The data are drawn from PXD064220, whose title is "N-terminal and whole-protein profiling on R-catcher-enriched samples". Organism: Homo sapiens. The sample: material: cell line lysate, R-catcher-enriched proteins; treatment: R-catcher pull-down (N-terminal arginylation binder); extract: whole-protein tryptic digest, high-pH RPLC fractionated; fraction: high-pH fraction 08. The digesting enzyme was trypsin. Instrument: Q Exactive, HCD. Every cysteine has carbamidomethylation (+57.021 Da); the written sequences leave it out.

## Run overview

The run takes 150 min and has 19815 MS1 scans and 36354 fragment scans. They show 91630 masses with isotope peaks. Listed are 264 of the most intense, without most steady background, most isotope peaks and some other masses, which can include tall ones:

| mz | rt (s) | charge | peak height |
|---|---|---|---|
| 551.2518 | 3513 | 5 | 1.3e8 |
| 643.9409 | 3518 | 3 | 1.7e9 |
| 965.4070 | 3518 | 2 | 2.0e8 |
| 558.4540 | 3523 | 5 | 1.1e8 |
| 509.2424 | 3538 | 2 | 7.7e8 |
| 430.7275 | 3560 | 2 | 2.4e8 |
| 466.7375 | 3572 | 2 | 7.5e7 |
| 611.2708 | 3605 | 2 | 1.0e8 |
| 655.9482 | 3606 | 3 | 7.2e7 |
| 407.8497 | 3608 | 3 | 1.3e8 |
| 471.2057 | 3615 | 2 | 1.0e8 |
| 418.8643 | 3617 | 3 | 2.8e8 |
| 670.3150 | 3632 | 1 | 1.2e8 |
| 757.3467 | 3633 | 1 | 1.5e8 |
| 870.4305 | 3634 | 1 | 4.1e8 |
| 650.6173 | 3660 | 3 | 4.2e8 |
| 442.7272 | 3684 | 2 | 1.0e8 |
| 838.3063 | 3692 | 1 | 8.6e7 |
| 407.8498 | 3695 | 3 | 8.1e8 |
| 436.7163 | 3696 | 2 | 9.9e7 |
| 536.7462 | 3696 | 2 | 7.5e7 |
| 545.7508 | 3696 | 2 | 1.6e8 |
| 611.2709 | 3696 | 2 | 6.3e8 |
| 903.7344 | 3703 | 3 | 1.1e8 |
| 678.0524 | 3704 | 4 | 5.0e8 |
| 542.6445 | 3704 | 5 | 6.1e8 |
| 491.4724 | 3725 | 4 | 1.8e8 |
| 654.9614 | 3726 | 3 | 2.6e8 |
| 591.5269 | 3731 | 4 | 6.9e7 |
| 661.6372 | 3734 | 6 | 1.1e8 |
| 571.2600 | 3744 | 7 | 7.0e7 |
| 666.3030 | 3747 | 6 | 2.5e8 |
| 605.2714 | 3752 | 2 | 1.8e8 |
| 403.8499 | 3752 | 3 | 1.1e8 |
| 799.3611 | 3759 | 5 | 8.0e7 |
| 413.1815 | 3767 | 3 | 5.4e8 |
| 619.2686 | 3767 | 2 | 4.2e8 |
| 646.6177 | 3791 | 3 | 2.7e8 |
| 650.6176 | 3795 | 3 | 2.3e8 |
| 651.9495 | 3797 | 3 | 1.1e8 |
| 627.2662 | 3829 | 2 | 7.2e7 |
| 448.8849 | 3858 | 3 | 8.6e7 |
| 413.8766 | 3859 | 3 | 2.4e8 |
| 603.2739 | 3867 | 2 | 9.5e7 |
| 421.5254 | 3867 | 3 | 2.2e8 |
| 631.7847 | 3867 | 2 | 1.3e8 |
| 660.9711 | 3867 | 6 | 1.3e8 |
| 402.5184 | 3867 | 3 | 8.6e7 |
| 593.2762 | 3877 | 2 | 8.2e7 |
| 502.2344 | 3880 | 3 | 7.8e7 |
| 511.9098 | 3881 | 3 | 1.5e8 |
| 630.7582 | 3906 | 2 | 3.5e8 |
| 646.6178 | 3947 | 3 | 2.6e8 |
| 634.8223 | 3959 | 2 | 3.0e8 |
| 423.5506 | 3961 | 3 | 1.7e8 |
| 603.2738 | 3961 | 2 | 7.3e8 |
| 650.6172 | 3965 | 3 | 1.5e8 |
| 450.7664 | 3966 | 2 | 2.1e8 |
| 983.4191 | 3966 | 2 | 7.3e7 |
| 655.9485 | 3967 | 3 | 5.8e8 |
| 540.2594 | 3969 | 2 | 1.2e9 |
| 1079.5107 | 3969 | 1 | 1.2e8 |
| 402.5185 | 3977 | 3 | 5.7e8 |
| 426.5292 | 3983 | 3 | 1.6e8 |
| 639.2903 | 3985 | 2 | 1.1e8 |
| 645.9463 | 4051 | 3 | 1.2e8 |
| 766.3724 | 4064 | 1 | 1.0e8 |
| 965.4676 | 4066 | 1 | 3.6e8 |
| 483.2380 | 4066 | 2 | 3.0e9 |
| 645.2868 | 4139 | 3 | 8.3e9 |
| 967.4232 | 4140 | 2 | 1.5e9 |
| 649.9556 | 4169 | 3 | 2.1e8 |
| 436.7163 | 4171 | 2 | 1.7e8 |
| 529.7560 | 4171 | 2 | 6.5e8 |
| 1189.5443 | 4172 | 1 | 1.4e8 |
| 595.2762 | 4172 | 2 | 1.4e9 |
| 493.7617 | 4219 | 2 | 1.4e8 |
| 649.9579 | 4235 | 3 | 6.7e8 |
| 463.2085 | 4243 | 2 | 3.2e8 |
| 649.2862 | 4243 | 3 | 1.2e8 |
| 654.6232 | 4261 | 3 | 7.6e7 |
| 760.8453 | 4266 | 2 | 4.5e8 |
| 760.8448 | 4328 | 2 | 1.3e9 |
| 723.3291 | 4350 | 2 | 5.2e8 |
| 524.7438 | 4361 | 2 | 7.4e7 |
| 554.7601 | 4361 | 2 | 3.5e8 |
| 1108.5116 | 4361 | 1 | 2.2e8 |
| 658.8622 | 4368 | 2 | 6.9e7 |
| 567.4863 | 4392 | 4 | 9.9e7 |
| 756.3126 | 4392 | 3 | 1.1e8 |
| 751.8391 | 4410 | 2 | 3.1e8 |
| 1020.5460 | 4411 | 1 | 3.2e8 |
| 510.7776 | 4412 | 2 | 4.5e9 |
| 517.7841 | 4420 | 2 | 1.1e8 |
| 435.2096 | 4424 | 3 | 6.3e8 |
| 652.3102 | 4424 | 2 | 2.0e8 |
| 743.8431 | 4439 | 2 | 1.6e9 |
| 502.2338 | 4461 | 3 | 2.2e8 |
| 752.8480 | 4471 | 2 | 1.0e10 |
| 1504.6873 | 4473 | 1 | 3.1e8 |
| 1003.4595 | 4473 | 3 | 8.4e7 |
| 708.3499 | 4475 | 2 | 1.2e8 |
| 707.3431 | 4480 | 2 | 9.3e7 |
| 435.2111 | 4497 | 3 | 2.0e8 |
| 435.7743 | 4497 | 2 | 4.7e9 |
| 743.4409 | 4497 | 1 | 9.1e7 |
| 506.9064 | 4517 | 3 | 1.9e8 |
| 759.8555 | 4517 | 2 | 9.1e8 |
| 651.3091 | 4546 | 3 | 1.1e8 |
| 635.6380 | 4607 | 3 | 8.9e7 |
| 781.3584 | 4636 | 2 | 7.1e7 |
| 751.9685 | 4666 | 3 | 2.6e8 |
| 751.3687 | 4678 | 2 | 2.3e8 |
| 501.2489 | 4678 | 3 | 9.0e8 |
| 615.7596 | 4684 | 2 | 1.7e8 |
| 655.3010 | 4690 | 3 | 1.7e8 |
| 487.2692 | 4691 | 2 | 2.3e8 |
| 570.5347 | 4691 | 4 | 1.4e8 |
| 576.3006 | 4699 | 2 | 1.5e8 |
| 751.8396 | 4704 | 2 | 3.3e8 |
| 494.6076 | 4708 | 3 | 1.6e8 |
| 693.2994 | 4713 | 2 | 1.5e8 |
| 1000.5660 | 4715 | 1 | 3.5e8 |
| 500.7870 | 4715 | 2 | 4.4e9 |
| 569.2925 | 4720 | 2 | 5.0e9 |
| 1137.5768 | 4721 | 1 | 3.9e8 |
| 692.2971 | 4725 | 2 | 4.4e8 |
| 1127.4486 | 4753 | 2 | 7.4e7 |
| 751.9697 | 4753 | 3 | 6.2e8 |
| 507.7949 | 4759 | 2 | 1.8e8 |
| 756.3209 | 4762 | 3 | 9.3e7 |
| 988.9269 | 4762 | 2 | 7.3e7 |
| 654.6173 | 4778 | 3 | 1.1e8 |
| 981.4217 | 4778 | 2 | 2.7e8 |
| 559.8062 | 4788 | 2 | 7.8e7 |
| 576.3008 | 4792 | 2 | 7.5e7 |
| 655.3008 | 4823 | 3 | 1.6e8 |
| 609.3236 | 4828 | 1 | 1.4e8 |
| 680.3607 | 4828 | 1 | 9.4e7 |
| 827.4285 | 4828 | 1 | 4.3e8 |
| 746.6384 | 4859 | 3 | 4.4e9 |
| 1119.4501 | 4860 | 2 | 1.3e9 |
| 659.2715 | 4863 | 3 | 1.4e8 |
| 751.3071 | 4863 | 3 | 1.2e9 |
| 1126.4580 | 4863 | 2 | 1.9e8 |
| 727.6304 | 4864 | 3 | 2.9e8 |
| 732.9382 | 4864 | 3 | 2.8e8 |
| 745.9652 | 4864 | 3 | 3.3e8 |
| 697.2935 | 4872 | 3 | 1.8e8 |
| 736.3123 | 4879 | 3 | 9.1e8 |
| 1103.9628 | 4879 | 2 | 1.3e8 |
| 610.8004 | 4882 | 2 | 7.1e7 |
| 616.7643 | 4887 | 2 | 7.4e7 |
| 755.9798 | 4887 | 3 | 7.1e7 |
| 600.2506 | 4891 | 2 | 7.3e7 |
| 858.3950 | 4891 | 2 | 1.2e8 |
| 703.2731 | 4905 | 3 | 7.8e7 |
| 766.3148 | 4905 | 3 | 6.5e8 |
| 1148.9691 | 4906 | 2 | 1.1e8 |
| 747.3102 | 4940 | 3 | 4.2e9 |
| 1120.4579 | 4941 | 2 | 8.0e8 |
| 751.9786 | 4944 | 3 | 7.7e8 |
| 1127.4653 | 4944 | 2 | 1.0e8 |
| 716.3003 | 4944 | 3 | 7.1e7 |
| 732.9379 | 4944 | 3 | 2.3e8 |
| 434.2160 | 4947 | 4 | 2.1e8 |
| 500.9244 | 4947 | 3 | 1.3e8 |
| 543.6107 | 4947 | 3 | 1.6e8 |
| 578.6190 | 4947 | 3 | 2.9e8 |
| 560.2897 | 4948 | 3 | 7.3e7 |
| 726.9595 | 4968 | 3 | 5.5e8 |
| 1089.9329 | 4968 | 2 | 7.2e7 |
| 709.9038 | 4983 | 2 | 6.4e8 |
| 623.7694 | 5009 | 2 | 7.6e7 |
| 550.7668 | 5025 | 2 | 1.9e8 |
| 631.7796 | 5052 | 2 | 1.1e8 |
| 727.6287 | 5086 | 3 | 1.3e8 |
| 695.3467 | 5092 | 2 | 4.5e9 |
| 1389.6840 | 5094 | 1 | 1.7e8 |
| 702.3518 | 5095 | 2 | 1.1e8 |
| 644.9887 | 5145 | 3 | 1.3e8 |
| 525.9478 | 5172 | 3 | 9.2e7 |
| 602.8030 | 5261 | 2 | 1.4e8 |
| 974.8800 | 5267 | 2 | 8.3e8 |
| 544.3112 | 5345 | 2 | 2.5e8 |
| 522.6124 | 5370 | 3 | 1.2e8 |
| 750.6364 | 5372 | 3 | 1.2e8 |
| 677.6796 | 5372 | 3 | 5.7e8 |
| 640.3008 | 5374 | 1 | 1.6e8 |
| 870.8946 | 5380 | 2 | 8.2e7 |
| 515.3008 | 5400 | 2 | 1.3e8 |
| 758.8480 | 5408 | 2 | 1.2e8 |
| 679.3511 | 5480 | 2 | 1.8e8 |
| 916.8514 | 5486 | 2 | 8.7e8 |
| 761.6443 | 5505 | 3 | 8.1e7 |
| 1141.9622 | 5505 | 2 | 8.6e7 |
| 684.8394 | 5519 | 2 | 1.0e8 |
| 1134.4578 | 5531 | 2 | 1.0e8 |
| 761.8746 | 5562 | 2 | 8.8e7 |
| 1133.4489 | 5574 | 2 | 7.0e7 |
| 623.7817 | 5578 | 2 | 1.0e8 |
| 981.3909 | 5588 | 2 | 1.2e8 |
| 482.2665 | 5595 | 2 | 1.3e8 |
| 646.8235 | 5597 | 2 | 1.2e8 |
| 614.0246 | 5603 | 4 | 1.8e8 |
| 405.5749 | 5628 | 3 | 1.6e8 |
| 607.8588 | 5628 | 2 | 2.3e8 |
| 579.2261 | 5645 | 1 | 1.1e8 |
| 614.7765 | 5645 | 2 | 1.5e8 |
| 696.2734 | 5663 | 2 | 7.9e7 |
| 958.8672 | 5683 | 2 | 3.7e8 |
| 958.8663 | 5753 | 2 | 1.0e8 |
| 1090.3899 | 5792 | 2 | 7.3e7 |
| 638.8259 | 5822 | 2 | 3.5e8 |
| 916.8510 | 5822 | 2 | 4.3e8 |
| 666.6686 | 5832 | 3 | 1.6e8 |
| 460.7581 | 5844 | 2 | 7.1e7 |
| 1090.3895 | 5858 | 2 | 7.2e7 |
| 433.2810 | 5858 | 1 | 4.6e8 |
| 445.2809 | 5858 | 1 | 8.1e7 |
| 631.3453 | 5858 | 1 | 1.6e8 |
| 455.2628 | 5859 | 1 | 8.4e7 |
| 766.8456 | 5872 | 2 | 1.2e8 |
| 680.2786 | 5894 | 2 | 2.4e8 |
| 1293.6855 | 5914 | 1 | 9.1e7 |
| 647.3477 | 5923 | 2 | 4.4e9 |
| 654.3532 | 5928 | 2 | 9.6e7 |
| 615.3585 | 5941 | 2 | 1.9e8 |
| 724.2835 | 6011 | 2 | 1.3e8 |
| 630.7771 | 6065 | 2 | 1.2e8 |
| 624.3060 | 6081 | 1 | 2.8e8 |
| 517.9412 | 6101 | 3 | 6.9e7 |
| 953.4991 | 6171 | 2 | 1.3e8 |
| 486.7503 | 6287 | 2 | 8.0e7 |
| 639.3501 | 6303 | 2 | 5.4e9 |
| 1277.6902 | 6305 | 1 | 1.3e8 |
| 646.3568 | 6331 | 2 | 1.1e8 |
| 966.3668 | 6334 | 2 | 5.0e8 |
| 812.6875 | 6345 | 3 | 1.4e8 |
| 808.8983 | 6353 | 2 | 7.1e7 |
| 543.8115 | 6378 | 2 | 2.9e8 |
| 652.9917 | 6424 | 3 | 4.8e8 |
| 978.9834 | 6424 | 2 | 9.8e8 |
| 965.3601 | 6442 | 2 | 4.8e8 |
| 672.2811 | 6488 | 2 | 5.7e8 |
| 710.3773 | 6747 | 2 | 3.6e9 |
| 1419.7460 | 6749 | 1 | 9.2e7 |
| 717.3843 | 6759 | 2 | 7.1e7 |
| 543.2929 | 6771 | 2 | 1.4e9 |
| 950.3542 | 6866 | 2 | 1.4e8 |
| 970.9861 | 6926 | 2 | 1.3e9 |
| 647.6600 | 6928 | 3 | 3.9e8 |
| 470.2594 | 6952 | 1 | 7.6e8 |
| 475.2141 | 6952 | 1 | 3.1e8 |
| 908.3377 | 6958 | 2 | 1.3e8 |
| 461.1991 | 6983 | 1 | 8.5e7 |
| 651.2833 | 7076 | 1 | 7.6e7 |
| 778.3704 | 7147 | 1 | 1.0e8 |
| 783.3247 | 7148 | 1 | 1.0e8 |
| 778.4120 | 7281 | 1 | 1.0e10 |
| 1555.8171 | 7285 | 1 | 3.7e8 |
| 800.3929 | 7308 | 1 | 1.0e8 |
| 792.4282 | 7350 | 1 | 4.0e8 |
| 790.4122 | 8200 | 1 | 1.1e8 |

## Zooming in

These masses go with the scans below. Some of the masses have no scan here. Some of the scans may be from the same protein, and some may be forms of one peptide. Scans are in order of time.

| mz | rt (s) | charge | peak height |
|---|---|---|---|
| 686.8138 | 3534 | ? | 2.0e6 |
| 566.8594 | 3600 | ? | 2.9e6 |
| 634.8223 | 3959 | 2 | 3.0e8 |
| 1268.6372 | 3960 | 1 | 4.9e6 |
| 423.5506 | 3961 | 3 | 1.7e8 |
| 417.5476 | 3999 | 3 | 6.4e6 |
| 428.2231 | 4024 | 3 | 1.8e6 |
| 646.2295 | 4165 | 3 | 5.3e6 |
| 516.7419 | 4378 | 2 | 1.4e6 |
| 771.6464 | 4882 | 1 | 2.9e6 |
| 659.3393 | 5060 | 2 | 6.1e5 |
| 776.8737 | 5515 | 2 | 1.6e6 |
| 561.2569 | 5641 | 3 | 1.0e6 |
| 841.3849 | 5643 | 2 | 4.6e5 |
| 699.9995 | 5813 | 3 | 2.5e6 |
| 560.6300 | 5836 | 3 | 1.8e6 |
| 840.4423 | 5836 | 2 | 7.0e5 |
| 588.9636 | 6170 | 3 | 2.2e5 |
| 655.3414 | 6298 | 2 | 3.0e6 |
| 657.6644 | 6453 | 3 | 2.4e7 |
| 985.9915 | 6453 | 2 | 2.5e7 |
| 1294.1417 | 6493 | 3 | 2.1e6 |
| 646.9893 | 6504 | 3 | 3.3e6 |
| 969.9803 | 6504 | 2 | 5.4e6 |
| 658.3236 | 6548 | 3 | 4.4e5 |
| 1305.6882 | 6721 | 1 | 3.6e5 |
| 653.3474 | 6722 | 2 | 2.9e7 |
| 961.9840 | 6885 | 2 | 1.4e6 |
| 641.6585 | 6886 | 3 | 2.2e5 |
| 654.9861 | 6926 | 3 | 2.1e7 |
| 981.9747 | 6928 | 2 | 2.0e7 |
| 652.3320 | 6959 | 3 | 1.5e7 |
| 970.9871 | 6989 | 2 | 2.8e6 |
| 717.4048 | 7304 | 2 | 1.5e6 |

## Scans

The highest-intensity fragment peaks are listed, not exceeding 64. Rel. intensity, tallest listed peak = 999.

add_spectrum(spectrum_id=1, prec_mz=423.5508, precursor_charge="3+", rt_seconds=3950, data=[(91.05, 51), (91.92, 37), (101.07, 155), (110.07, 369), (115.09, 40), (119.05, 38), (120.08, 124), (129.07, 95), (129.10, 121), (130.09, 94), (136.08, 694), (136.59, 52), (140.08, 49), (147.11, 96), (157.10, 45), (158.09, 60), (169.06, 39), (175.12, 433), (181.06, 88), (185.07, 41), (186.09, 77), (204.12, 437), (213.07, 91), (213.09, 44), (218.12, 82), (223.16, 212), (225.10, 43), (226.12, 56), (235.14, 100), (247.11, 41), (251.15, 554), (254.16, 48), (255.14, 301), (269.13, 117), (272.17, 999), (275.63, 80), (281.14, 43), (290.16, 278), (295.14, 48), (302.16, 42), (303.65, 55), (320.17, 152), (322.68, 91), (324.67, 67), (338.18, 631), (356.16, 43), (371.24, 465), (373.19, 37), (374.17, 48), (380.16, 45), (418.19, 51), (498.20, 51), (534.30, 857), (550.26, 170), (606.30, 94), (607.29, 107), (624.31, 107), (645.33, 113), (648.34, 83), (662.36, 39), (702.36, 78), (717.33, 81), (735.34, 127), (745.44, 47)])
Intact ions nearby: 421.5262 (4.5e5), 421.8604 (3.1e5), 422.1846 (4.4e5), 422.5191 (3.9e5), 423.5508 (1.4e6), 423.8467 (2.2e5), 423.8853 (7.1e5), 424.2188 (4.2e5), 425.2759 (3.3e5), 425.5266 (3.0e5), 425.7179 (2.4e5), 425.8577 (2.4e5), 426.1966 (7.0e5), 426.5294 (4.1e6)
Peak assignments:
mz,ion
272.17,y2
534.30,y4
136.08,Imm-Y
338.18,b3
251.15,b2
371.24,y3
175.12,y1
110.07,Imm-H
255.14,y2-17
223.16,a2
550.26,b5
101.07,Imm-Q
320.17,b3-18
735.34,b7
645.33,y5-17
607.29,b6
218.12,b4^2
717.33,b7-18
275.63,b5^2
702.36,y6-17
186.09,int(GQ)
158.09,y1-17
136.59,y2^2
295.14,b6-18^2
254.16,y2-18
213.09,int(PD)
662.36,y5
Putative IDs: {"HLSPDGQYVPR": "secure, 99%"}
Protein: Anterior gradient protein 2 homolog (AGR2, O95994)

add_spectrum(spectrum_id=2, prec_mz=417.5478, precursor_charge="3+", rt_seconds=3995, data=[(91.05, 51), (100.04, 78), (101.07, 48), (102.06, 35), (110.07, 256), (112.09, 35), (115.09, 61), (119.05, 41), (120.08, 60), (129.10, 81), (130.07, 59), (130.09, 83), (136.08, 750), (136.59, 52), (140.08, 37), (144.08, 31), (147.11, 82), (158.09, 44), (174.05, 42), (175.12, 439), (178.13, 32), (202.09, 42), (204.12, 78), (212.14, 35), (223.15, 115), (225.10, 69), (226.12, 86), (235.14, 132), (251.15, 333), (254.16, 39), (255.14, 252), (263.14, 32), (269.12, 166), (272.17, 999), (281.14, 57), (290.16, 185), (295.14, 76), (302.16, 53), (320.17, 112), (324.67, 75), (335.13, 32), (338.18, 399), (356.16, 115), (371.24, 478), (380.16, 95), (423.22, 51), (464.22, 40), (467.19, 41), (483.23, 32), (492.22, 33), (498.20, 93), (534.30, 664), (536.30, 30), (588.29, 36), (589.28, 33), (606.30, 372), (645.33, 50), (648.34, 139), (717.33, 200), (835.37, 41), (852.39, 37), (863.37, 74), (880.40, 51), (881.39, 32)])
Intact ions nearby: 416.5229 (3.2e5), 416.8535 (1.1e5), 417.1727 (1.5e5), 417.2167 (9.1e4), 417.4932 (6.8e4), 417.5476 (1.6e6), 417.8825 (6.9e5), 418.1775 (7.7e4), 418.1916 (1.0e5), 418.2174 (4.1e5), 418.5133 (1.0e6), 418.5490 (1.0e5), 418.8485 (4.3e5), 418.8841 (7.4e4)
Compared with scan 1, the neutral mass is about 18.01 Da lighter. The peaks in common include scan 1's b2, b3, y1, y2, y2^2, y3 and y4. Shifted by that mass: that scan's b7 to 717.33.
Peak assignments:
mz,ion
272.17,y2
136.08,Imm-Y
534.30,y4
371.24,y3
175.12,y1
338.18,b3
251.15,b2
110.07,Imm-H
255.14,y2-17
717.33,b7
235.14,int(YV-28)
223.15,a2
320.17,b3-18
380.16,int(PD(-h2o)GQ)
295.14,b6^2
863.37,b8-17
136.59,y2^2
880.40,b8
645.33,y5-17
101.07,Imm-Q
158.09,y1-17
254.16,y2-18
852.39,a8
112.09,Imm-R-17
263.14,int(YV)
Putative IDs: {"HLSPD(-h2o)GQYVPR": "favoured, 75%", "HLS(-h2o)PDGQYVPR": "outside chance, 10%"}
Same sequence; the site is what is uncertain.
Protein: Anterior gradient protein 2 homolog (AGR2, O95994)

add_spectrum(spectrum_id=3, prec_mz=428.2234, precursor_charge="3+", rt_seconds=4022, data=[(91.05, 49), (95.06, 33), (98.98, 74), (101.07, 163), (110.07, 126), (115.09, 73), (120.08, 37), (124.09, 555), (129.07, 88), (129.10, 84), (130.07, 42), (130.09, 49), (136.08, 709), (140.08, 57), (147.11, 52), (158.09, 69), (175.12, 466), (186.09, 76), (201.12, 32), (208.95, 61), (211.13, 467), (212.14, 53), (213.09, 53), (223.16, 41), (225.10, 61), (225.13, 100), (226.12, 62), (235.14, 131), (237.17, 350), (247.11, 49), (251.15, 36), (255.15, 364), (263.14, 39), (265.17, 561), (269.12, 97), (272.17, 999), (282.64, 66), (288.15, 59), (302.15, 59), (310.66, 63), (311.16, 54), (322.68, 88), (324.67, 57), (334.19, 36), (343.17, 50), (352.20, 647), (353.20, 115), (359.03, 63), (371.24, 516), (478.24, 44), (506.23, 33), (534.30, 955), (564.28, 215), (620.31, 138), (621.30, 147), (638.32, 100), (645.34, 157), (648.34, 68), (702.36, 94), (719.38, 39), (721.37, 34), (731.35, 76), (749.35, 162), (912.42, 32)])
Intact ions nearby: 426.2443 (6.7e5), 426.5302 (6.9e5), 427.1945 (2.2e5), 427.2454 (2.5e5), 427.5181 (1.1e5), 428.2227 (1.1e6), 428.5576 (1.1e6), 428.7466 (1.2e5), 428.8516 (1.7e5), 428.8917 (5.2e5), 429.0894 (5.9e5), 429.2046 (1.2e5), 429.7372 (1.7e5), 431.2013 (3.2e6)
Peak assignments: none
Putative IDs: none found

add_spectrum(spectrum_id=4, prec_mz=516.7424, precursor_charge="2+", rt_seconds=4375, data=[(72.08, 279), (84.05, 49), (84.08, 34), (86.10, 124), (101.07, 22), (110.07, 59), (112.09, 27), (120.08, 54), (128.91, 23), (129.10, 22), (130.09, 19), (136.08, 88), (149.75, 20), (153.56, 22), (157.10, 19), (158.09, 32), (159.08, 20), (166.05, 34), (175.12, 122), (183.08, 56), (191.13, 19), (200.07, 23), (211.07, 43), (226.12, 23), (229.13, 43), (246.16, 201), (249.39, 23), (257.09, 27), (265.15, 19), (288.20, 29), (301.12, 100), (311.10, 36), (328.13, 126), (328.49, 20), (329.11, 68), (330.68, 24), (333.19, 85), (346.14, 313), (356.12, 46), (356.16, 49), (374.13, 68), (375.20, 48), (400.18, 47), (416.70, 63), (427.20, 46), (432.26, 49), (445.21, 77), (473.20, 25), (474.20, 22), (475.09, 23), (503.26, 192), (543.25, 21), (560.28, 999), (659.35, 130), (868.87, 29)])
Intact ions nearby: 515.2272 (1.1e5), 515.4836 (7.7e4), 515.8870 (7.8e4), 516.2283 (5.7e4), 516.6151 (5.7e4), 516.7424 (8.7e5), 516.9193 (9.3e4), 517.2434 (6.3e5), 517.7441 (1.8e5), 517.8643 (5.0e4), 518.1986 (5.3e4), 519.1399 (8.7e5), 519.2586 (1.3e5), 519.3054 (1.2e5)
Peak assignments:
mz,ion
560.28,y5
346.14,a3
72.08,Imm-V
659.35,y6
175.12,y1
374.13,b3
84.05,Imm-E-18
375.20,y3
356.12,b3-18
158.09,y1-17
112.09,Imm-R-17
473.20,b4
101.07,Imm-Q
543.25,y5-17
Putative IDs: {"PM(ox)EVQGAER": "probable, 90%"}
Protein: Large proline-rich protein BAG6 (BAG6, P46379)

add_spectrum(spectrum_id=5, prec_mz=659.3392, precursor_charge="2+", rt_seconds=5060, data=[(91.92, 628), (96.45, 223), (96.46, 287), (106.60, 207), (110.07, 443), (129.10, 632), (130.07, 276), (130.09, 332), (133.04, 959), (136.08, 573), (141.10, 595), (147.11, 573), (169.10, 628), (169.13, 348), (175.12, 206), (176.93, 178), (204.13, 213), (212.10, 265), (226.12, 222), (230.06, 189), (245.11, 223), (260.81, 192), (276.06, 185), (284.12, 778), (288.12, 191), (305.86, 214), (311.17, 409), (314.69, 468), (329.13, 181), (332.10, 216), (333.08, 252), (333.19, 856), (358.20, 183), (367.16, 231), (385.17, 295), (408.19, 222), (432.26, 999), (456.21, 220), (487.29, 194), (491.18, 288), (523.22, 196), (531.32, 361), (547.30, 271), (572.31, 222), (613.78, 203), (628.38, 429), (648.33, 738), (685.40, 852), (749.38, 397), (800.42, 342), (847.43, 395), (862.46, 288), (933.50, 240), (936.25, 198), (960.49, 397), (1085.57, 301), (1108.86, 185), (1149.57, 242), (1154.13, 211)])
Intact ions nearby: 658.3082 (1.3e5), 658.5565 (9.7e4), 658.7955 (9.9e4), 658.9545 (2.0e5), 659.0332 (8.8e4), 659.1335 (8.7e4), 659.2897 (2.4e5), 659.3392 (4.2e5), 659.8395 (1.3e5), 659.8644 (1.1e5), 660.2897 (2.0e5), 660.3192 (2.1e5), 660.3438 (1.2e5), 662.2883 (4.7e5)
Peak assignments:
mz,ion
284.12,b3
129.10,y1-18
169.10,b2
141.10,a2
147.11,y1
749.38,y6
130.09,y1-17
1085.57,y10-64
385.17,b4
862.46,y7
1149.57,y10
933.50,y8
367.16,b4-18
408.19,y3
456.21,b5
523.22,y4
288.12,int(ADT)
Putative IDs: {"PADTALLLDNM(ox)K": "secure, 99%"}
Protein: Anterior gradient protein 2 homolog (AGR2, O95994)

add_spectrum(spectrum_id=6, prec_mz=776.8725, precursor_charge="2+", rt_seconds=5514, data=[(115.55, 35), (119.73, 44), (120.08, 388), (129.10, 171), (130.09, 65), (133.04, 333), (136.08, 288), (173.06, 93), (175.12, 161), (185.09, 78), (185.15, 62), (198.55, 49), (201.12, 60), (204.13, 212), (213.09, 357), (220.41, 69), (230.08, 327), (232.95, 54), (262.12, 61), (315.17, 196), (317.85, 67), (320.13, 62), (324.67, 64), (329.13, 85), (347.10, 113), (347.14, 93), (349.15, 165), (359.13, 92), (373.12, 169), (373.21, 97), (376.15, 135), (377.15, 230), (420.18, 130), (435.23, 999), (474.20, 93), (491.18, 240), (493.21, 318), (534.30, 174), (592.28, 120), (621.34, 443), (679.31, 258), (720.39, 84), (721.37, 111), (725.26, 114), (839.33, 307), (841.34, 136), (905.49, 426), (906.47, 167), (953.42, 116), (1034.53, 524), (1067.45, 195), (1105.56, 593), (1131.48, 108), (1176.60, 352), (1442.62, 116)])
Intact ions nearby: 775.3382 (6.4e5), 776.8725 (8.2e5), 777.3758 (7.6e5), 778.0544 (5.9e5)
Peak assignments:
mz,ion
435.23,y3
1105.56,y10
1034.53,y9
621.34,y5
905.49,y8
120.08,Imm-F
1176.60,y11
230.08,b3
136.08,Imm-Y
377.15,b4
534.30,y4
349.15,a4
175.12,y1
173.06,b2
359.13,b4-18
262.12,int(GGF)
Putative IDs: {"DGGFAAEQGVSVPYR": "secure, 99%"}
Protein: Receptor tyrosine-protein kinase erbB-4 (ERBB4, Q15303)

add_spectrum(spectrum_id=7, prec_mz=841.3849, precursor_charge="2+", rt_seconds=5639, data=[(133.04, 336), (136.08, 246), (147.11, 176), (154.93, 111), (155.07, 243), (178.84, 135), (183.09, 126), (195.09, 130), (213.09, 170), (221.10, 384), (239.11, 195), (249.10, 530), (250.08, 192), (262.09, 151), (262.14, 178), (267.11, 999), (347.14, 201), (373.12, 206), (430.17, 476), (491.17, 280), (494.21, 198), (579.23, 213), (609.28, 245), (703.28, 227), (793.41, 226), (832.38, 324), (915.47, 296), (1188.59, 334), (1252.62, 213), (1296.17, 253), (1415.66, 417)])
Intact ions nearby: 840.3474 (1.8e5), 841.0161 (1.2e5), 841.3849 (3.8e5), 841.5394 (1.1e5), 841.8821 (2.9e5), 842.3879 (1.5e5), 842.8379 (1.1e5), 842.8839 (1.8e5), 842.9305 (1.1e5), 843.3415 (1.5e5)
Peak assignments:
mz,ion
267.11,b2
249.10,b2-18
430.17,b3
1415.66,y12
133.04,Imm-C(cam)
1188.59,y11-64
832.38,prec-18^2
915.47,y9-64
136.08,Imm-Y
609.28,y5
703.28,b5
793.41,y7
239.11,a2
262.14,y2
147.11,y1
Putative IDs: {"EHYCLADLASLM(ox)DK": "secure, 99%"}
Protein: Small ribosomal subunit protein mS27 (MRPS27, Q92552)

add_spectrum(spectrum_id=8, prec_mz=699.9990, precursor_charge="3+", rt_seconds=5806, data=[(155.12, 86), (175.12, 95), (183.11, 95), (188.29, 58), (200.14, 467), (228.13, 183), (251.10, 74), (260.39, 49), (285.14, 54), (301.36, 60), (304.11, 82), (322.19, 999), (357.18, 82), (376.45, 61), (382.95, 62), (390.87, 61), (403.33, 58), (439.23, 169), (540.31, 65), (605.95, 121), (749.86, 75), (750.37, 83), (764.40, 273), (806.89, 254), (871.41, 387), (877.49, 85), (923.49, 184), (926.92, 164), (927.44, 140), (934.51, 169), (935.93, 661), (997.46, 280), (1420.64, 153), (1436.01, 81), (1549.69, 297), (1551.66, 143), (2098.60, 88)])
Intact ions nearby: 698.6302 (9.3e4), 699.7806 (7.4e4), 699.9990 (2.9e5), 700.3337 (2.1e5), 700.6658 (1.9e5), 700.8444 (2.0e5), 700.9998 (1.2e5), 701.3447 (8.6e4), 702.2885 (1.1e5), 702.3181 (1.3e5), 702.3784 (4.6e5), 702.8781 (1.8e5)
Peak assignments:
mz,ion
322.19,y2
935.93,y14^2
200.14,a2
871.41,y13^2
806.89,y12^2
923.49,y7
228.13,b2
926.92,y14-18^2
175.12,y1
750.37,y11^2 isotope
357.18,b3
749.86,y11^2
540.31,y8^2
Putative IDs: {"NLEENCCVRPLYIDFR": "secure, 99%"}
Protein: Transforming growth factor beta-3 proprotein (TGFB3, P10600)

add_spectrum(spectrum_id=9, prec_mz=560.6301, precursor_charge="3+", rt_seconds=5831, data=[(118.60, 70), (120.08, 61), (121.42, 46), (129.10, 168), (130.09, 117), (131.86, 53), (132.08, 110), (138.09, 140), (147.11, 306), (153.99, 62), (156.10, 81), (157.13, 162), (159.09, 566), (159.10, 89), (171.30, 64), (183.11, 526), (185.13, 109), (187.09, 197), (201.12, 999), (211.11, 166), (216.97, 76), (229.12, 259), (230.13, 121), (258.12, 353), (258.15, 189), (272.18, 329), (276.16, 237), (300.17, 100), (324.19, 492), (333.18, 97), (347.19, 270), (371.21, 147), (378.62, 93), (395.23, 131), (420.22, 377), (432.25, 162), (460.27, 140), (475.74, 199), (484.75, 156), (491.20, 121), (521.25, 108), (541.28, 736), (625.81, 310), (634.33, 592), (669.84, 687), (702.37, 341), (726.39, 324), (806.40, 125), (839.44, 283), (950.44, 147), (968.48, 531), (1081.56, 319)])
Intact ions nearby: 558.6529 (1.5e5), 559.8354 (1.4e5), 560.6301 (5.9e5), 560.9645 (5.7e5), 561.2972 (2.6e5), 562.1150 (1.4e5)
Peak assignments:
mz,ion
201.12,a2
541.28,y9^2
669.84,y11^2
634.33,y10^2
159.09,Imm-W
968.48,y8
324.19,b3-18
420.22,y7^2
258.12,int(AW)
702.37,y6
272.18,int(WL-28)
726.39,y12^2
1081.56,y9
625.81,y10-17^2
147.11,y1
839.44,y7
347.19,y3
229.12,b2
276.16,y2
475.74,y8-18^2
258.15,y2-18
129.10,y1-18
211.11,b2-18
157.13,int(LA-28)
484.75,y8^2
371.21,int(LAW)
460.27,y4
395.23,b4-18
230.13,int(AW-28)
130.09,y1-17
185.13,int(LA)
300.17,int(WL)
Putative IDs: {"EVLAWLEHNQLAEK": "secure, 99%"}
Protein: Heat shock 70 kDa protein 6 (HSPA6, P17066)

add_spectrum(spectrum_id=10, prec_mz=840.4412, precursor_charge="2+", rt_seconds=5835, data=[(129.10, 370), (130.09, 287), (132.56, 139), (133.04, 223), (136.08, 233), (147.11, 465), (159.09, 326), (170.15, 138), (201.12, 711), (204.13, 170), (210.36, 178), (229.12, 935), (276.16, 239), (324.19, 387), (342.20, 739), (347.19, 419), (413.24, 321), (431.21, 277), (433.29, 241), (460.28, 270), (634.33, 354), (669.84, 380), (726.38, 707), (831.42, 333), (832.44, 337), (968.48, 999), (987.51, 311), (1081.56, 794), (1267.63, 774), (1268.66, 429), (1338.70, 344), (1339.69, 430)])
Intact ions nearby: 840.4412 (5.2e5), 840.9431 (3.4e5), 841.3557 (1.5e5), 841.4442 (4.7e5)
The same neutral mass as scan 9, at another charge and at about the same time. The peaks in common include scan 9's y2, y3, y4, y8, y9, y10^2, y11^2 and y12^2.
Peak assignments:
mz,ion
968.48,y8
229.12,b2
1081.56,y9
1267.63,y10
342.20,b3
201.12,a2
726.38,y12^2
147.11,y1
347.19,y3
324.19,b3-18
669.84,y11^2
129.10,y1-18
634.33,y10^2
159.09,Imm-W
413.24,b4
130.09,y1-17
460.28,y4
276.16,y2
Putative IDs: {"EVLAWLEHNQLAEK": "probable, 95%", "EVLAWLHENQLAEK": "outside chance, 5%"}
Two adjacent residues could be the other way round.
Protein: Heat shock 70 kDa protein 6 (HSPA6, P17066)

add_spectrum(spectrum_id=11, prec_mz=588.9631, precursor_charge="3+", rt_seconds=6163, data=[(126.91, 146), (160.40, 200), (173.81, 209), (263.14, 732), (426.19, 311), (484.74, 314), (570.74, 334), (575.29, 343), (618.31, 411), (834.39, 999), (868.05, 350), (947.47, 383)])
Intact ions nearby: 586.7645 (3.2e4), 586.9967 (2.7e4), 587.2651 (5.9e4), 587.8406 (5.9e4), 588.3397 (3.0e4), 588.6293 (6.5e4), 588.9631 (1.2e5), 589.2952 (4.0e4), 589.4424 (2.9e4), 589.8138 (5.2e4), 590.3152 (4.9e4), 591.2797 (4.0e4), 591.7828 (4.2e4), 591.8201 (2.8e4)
Peak assignments:
mz,ion
834.39,y7
618.31,y5
947.47,y8
575.29,b6
Putative IDs: {"MGSSLVIEISEEEVNK picked at isotope +1": "probable, 90%"}
Protein: Structural maintenance of chromosomes protein 4 (SMC4, Q9NTJ3)

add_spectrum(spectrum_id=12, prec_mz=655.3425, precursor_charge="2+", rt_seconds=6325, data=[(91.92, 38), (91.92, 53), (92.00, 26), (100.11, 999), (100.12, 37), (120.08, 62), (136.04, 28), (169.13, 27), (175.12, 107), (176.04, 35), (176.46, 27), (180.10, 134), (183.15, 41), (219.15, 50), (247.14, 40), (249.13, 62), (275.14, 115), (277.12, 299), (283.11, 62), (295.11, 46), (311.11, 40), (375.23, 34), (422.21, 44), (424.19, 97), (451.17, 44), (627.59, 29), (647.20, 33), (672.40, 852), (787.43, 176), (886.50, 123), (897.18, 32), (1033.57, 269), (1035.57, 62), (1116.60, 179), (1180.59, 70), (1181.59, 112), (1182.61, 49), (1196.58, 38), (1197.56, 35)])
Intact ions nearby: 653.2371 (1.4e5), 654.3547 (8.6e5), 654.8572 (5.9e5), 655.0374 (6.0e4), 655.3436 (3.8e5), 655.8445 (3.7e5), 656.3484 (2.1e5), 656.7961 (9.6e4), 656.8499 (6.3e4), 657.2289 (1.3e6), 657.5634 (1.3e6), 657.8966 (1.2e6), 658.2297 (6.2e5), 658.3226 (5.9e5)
Peak assignments:
mz,ion
672.40,y6
277.12,b2
1033.57,y9
787.43,y7
886.50,y8
175.12,y1
424.19,b3
120.08,Imm-F
249.13,a2
283.11,int(M(diox)F-28)
219.15,int(FV-28)
311.11,int(M(diox)F)
247.14,int(FV)
375.23,y3
Putative IDs: {"IM(diox)FVDPSLTVR": "probable, 90%"}
Protein: Anterior gradient protein 2 homolog (AGR2, O95994) (or a close relative)

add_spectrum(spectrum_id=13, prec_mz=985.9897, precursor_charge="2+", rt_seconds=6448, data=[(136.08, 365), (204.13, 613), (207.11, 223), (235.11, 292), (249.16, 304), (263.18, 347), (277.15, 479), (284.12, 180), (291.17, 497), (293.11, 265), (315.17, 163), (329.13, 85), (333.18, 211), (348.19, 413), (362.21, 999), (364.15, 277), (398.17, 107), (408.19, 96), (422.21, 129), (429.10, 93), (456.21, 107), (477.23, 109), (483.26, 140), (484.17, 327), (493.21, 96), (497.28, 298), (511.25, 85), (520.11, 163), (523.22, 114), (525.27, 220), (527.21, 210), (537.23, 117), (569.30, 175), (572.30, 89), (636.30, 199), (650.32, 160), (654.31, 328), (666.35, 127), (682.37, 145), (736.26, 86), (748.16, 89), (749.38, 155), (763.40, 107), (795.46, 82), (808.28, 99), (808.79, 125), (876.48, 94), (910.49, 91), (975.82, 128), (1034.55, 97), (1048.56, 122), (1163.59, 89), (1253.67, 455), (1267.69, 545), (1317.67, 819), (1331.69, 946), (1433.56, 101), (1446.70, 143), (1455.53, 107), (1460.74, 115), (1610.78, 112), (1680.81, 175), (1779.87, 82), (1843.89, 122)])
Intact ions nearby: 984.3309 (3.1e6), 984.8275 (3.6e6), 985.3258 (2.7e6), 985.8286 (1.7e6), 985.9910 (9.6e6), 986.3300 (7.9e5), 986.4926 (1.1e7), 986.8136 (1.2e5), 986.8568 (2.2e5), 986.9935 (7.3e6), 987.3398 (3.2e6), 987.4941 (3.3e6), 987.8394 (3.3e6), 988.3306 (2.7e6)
Peak assignments: none
Putative IDs: unidentified

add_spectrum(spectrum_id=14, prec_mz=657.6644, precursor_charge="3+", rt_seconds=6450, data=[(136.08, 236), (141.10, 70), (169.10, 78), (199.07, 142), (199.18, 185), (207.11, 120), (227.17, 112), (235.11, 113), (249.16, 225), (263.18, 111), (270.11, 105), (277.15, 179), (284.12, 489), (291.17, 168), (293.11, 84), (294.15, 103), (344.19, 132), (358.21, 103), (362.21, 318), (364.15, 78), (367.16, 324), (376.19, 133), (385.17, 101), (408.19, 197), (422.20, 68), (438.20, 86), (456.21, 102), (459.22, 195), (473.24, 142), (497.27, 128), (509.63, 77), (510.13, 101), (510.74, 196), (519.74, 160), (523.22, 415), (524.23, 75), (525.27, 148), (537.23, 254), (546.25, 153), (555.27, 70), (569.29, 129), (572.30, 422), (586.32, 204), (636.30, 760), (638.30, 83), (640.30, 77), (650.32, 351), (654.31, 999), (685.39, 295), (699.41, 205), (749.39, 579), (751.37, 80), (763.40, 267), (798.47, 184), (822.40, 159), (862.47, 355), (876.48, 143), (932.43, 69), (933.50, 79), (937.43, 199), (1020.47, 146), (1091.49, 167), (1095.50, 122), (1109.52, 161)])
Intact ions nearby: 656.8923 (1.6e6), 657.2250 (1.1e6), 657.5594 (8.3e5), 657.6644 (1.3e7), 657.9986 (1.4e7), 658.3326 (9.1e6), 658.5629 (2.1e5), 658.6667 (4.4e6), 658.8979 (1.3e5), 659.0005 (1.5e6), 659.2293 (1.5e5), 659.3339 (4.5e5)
Peak assignments: none
Putative IDs: not identified

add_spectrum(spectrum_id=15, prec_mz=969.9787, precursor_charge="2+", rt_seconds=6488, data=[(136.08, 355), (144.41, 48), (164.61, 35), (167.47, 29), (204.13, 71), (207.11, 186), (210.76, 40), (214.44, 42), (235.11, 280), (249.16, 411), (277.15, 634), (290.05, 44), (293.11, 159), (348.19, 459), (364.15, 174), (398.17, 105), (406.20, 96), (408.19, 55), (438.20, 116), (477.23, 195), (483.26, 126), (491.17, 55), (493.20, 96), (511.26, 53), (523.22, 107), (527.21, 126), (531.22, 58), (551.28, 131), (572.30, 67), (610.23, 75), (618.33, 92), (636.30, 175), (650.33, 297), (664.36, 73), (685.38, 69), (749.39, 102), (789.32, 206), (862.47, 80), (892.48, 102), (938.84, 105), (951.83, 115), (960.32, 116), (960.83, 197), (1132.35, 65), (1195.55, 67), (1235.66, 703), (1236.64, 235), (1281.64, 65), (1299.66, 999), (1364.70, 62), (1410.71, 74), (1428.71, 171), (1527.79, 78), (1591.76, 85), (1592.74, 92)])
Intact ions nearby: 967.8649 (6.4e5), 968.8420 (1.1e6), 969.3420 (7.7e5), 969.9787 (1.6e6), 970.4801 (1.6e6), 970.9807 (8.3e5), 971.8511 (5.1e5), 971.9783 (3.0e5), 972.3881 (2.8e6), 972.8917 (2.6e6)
Relative to scan 5, this peptide measures about 621.28 Da heavier. Recurring here: scan 5's y3, y4, y6 and y7.
Peak assignments:
mz,ion
1299.66,y12
1235.66,y12-64
277.15,b2
348.19,b3
249.16,a2
136.08,Imm-Y
650.33,y12^2
235.11,int(YA)
207.11,int(YA-28)
636.30,y5
364.15,int(AYE)
1428.71,y13
293.11,int(YE)
551.28,int(PAD(-h2o)TAL)
483.26,a4
527.21,int(YAYE)
438.20,int(PAD(-h2o)TA)
523.22,y4
398.17,int(YAY)
749.39,y6
618.33,y12-64^2
1591.76,y14
862.47,y7
685.38,y6-64
572.30,y5-64
1281.64,y12-18
1364.70,y13-64
408.19,y3
511.26,b4
Putative IDs: {"LYAYEPAD(-h2o)TALLLDNM(ox)K": "probable, 85%"}
Protein: Anterior gradient protein 2 homolog (AGR2, O95994)

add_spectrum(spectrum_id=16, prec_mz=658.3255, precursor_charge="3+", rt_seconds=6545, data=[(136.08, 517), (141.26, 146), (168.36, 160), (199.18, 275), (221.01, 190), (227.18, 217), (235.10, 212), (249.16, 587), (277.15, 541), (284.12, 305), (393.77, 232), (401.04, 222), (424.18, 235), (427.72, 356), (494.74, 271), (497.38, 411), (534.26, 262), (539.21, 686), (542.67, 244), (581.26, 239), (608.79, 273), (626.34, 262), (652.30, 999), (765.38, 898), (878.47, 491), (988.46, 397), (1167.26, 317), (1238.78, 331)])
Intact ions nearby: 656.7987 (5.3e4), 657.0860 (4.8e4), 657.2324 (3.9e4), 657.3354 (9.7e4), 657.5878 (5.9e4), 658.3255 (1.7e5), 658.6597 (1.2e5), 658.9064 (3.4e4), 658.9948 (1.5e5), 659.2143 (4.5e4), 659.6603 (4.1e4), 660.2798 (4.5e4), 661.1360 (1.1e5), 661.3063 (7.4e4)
Peak assignments:
mz,ion
652.30,y5
765.38,y6
539.21,y4
249.16,a2
277.15,b2
136.08,Imm-Y
878.47,y7
284.12,int(PAD)
199.18,int(LL-28)
424.18,y3
227.18,int(LL)
235.10,int(YA)
Putative IDs: {"LYAYEPADTALLLDNM(diox)K": "uncertain, 40%"}
Protein: Anterior gradient protein 2 homolog (AGR2, O95994), if the peptide is right

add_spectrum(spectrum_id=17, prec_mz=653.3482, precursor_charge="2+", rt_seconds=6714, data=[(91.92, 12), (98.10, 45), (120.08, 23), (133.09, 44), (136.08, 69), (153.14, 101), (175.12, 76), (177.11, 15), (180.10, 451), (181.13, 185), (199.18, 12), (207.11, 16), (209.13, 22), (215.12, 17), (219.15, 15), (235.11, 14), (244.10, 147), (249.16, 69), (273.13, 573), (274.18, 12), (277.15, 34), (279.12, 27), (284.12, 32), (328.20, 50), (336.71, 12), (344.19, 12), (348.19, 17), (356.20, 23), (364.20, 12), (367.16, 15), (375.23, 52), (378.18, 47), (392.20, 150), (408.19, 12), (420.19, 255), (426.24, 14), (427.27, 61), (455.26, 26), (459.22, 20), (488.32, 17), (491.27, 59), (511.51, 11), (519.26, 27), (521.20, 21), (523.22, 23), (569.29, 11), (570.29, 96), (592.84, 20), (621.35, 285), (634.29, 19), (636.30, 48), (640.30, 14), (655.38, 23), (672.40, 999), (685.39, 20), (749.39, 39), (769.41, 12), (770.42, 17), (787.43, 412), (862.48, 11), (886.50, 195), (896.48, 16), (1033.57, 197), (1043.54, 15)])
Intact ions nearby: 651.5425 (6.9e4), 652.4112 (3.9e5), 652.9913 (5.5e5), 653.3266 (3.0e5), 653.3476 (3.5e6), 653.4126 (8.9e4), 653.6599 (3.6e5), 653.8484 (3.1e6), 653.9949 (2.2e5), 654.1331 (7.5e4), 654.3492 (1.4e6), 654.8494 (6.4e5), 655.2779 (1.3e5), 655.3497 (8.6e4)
Compared with scan 12, the neutral mass is about 3.99 Da lighter. Recurring here: that scan's y1, y3, y6, y7, y8 and y9. Moved by the same mass: that scan's b2 to 273.13, b3 to 420.19.
Peak assignments:
mz,ion
672.40,y6
273.13,b2
787.43,y7
420.19,b3
1033.57,y9
886.50,y8
392.20,a3
175.12,y1
491.27,a4
375.23,y3
378.18,int(MFV)
519.26,b4
279.12,int(MF)
655.38,y6-17
120.08,Imm-F
459.22,int(FVDP)
634.29,b5
488.32,y4
336.71,y6^2
274.18,y2
Putative IDs: {"(fo)-IMFVDPSLTVR": "probable, 85%"}
Protein: Anterior gradient protein 2 homolog (AGR2, O95994) (or a close relative)

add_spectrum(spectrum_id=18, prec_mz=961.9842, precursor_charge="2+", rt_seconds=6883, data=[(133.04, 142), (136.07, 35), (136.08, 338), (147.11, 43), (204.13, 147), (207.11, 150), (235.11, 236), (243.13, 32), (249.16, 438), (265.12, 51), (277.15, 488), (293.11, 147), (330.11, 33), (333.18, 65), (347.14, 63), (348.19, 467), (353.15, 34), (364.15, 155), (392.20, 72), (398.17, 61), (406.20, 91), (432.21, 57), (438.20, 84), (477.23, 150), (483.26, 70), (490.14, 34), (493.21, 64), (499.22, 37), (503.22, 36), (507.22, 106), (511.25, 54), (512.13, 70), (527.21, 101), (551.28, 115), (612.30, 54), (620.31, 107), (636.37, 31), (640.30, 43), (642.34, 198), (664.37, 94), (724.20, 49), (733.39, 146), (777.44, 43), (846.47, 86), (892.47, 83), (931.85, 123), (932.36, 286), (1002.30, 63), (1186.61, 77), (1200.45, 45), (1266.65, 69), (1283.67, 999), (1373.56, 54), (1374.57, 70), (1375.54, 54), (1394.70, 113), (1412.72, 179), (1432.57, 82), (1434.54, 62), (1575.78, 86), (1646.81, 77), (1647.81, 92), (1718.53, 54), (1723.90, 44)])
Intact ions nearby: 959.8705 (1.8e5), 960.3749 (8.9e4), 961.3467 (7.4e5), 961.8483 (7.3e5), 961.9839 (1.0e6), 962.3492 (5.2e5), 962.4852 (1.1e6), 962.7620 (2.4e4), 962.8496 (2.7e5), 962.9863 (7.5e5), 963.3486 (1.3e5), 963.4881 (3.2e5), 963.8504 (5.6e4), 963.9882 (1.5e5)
Against scan 15, this peptide measures about 15.99 Da lighter. The peaks in common include scan 15's b2, b3 and b4. Moved by the same mass: scan 15's y3 to 392.20, y4 to 507.22, y5 to 620.31, y6 to 733.39, y7 to 846.47.
Peak assignments:
mz,ion
1283.67,y12
277.15,b2
348.19,b3
249.16,a2
136.08,Imm-Y
235.11,int(YA)
642.34,y12^2
1412.72,y13
364.15,int(AYE)
207.11,int(YA-28)
293.11,int(YE)
733.39,y6
551.28,int(PAD(-h2o)TAL)
1394.70,y13-18
620.31,y5
507.22,y4
527.21,int(YAYE)
1647.81,y15 isotope
1575.78,y14
846.47,y7
438.20,int(PAD(-h2o)TA)
1646.81,y15
1186.61,y11
392.20,y3
483.26,a4
398.17,int(YAY)
612.30,a5
511.25,b4
265.12,int(YE-28)
147.11,y1
640.30,b5
Putative IDs: {"LYAYEPAD(-h2o)TALLLDNMK": "probable, 85%"}
Protein: Anterior gradient protein 2 homolog (AGR2, O95994)

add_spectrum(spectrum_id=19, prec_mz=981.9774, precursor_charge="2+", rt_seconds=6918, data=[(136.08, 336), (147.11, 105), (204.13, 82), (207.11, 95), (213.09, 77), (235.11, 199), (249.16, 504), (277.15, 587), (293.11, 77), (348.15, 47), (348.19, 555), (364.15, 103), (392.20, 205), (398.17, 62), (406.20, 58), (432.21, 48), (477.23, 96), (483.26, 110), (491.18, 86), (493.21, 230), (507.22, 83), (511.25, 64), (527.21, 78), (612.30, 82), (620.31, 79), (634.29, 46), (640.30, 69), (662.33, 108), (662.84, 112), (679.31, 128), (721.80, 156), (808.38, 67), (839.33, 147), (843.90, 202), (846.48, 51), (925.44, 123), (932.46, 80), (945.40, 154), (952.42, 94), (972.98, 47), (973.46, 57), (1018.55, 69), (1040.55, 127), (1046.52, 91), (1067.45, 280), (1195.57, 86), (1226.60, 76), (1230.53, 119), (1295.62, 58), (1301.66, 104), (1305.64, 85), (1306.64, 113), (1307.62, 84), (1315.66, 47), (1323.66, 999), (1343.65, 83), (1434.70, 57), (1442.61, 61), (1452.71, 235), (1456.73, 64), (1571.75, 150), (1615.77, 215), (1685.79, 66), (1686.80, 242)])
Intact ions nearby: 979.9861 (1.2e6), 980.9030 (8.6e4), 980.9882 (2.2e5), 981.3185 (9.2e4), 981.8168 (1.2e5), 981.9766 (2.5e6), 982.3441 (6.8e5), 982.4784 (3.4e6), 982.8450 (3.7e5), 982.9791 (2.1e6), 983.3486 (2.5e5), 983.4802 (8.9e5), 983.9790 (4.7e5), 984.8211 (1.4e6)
Compared with scan 18, this peptide measures about 39.99 Da heavier. Recurring here: that scan's b3, b4, b5, y1, y3, y4, y5 and y7. Shifted by that mass, divided by the ion's charge: scan 18's y11 to 1226.60, y12 to 1323.66, y12^2 to 662.33, y13 to 1452.71, y14 to 1615.77.
Peak assignments:
mz,ion
1323.66,y12
277.15,b2
348.19,b3
249.16,a2
136.08,Imm-Y
1686.80,y15
1452.71,y13
1615.77,y14
392.20,y3
843.90,y15^2
235.11,int(YA)
945.40,b8
1571.75,b14
925.44,y16^2
1306.64,y12-17
662.84,y12^2 isotope
483.26,a4
662.33,y12^2
147.11,y1
364.15,int(AYE)
207.11,int(YA-28)
1305.64,y12-18
1343.65,b12
507.22,y4
612.30,a5
620.31,y5
527.21,int(YAYE)
293.11,int(YE)
1226.60,y11
1018.55,y9
640.30,b5
808.38,b7
1685.79,b15
511.25,b4
1456.73,b13
398.17,int(YAY)
973.46,prec-17^2
1434.70,y13-18
846.48,y7
1315.66,a12
972.98,prec-18^2
Putative IDs: {"LYAYEPADTALLLDNMK + a sodium ion in place of a proton (+21.982 Da) (site open)": "probable, 90%"}
Protein: Anterior gradient protein 2 homolog (AGR2, O95994)

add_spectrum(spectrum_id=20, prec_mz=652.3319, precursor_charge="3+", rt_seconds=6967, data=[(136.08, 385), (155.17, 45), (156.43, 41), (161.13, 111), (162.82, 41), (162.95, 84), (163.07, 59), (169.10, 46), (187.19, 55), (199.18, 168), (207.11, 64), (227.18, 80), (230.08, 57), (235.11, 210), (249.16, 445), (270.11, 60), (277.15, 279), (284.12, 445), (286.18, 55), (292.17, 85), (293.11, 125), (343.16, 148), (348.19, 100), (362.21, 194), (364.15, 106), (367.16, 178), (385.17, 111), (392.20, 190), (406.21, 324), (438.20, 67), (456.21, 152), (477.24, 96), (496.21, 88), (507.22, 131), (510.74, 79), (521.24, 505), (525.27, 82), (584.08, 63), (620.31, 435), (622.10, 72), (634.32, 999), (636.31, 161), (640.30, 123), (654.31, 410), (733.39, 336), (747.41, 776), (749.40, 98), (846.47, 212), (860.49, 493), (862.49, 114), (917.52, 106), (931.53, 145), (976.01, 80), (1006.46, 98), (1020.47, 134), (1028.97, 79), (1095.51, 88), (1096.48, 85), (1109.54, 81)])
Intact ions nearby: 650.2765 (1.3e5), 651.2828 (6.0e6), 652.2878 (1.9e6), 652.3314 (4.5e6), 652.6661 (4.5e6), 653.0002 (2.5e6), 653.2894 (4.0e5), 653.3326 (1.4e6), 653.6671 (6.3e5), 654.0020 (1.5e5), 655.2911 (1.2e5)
Peak assignments: none
Putative IDs: not identified

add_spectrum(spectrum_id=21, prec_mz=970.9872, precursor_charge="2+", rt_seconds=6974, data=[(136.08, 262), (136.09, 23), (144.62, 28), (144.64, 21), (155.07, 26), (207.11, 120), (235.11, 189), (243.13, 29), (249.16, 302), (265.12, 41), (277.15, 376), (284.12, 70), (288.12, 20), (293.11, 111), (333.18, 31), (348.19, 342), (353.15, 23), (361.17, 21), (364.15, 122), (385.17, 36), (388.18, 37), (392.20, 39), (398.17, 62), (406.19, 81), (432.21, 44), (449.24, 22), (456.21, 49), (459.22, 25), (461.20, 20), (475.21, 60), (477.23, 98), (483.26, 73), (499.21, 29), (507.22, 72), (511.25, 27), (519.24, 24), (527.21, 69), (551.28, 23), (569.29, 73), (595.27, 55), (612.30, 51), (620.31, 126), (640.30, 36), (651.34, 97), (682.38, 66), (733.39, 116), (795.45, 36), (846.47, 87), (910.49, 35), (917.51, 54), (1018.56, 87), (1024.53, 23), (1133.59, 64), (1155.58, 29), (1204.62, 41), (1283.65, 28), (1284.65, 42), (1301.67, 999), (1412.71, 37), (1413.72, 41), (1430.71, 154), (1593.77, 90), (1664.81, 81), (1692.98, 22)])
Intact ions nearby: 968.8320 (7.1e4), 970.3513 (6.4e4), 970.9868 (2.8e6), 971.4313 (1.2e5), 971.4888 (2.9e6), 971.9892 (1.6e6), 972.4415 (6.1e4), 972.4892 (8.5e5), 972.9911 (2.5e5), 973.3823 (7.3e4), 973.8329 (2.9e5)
Relative to scan 18, this peptide measures about 18.01 Da heavier. Recurring here: scan 18's b3, b4, b5, y3, y4, y5, y6 and y7. Shifted by that mass, divided by the ion's charge: that scan's y11 to 1204.62, y12 to 1301.67, y12^2 to 651.34, y13 to 1430.71, y14 to 1593.77.
Peak assignments:
mz,ion
1301.67,y12
277.15,b2
348.19,b3
249.16,a2
136.08,Imm-Y
235.11,int(YA)
1430.71,y13
620.31,y5
364.15,int(AYE)
207.11,int(YA-28)
733.39,y6
293.11,int(YE)
651.34,y12^2
1593.77,y14
846.47,y7
1018.56,y9
1664.81,y15
483.26,a4
569.29,int(PADTAL)
507.22,y4
284.12,int(PAD)
527.21,int(YAYE)
1133.59,y10
398.17,int(YAY)
917.51,y8
612.30,a5
456.21,int(PADTA)
1284.65,y12-17
1413.72,y13-18 isotope
1204.62,y11
265.12,int(YE-28)
392.20,y3
1412.71,y13-18
385.17,int(PADT)
640.30,b5
1283.65,y12-18
511.25,b4
461.20,int(AYEP)
288.12,int(ADT)
Putative IDs: {"LYAYEPADTALLLDNMK": "secure, 99%"}
Protein: Anterior gradient protein 2 homolog (AGR2, O95994)

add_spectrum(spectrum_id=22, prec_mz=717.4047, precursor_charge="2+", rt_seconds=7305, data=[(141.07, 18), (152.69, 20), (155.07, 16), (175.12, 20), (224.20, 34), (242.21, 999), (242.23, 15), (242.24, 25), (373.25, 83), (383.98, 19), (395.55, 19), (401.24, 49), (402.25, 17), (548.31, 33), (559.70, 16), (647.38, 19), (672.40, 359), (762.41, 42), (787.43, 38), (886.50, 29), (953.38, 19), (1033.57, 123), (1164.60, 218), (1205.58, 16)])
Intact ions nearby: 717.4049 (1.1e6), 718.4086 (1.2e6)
Against scan 12, the neutral mass is about 124.12 Da heavier. The peaks in common include scan 12's y1, y6, y7, y8 and y9.
Peak assignments:
mz,ion
672.40,y6
1164.60,y10
1033.57,y9
787.43,y7
886.50,y8
175.12,y1
647.38,b5
Putative IDs: {"RIMFVDPSLTVR": "probable, 90%"}
Protein: Anterior gradient protein 2 homolog (AGR2, O95994) (or a close relative)

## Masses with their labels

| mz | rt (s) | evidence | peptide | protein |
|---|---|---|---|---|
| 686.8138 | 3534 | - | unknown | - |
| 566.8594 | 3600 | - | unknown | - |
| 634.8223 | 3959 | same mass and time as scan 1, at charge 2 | HLSPDGQYVPR | AGR2 |
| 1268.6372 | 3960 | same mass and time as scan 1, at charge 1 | HLSPDGQYVPR | AGR2 |
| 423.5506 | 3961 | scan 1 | HLSPDGQYVPR | AGR2 |
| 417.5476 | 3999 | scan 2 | HLSPD(-h2o)GQYVPR (site uncertain) | AGR2 |
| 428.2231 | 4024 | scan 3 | unknown | - |
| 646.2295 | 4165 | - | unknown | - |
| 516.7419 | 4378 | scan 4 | PM(ox)EVQGAER | BAG6 |
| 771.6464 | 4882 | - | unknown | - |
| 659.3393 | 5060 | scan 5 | PADTALLLDNM(ox)K | AGR2 |
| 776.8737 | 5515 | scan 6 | DGGFAAEQGVSVPYR | ERBB4 |
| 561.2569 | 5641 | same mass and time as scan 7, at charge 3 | EHYCLADLASLM(ox)DK | MRPS27 |
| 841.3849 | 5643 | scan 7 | EHYCLADLASLM(ox)DK | MRPS27 |
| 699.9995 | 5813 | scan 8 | NLEENCCVRPLYIDFR | TGFB3 |
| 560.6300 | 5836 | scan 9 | EVLAWLEHNQLAEK | HSPA6 |
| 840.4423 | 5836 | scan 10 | EVLAWLEHNQLAEK | HSPA6 |
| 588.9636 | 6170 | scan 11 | MGSSLVIEISEEEVNK picked at isotope +1 | SMC4 |
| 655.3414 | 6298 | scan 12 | IM(diox)FVDPSLTVR | AGR2 (or a close relative) |
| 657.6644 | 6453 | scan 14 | unknown | - |
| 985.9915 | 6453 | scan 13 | unknown | - |
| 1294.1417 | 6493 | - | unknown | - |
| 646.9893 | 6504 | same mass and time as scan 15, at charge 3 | LYAYEPAD(-h2o)TALLLDNM(ox)K | AGR2 |
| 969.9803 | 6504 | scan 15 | LYAYEPAD(-h2o)TALLLDNM(ox)K | AGR2 |
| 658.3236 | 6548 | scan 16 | LYAYEPADTALLLDNM(diox)K (only a guess) | AGR2, if the peptide is right |
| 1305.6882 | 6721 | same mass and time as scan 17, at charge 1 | (fo)-IMFVDPSLTVR | AGR2 (or a close relative) |
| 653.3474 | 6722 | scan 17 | (fo)-IMFVDPSLTVR | AGR2 (or a close relative) |
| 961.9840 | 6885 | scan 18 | LYAYEPAD(-h2o)TALLLDNMK | AGR2 |
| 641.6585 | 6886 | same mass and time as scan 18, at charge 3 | LYAYEPAD(-h2o)TALLLDNMK | AGR2 |
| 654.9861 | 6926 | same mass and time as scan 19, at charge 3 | LYAYEPADTALLLDNMK plus a sodium ion in place of a proton (+21.982 Da), site not determined | AGR2 |
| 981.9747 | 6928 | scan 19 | LYAYEPADTALLLDNMK, carrying a sodium ion in place of a proton (+21.982 Da) at an undetermined site | AGR2 |
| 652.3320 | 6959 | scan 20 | unknown | - |
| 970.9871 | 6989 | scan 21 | LYAYEPADTALLLDNMK | AGR2 |
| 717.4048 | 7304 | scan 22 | RIMFVDPSLTVR | AGR2 (or a close relative) |

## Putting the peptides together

- Scans 1, 2, 5, 12, 15, 17, 18, 19, 21 and 22: 5 peptides of Anterior gradient protein 2 homolog (AGR2, O95994). These scans cover residues 117-138 and 149-165 of its 175 residues. 2 of the peptides could also come from a close relative. Scan 16 may belong here too.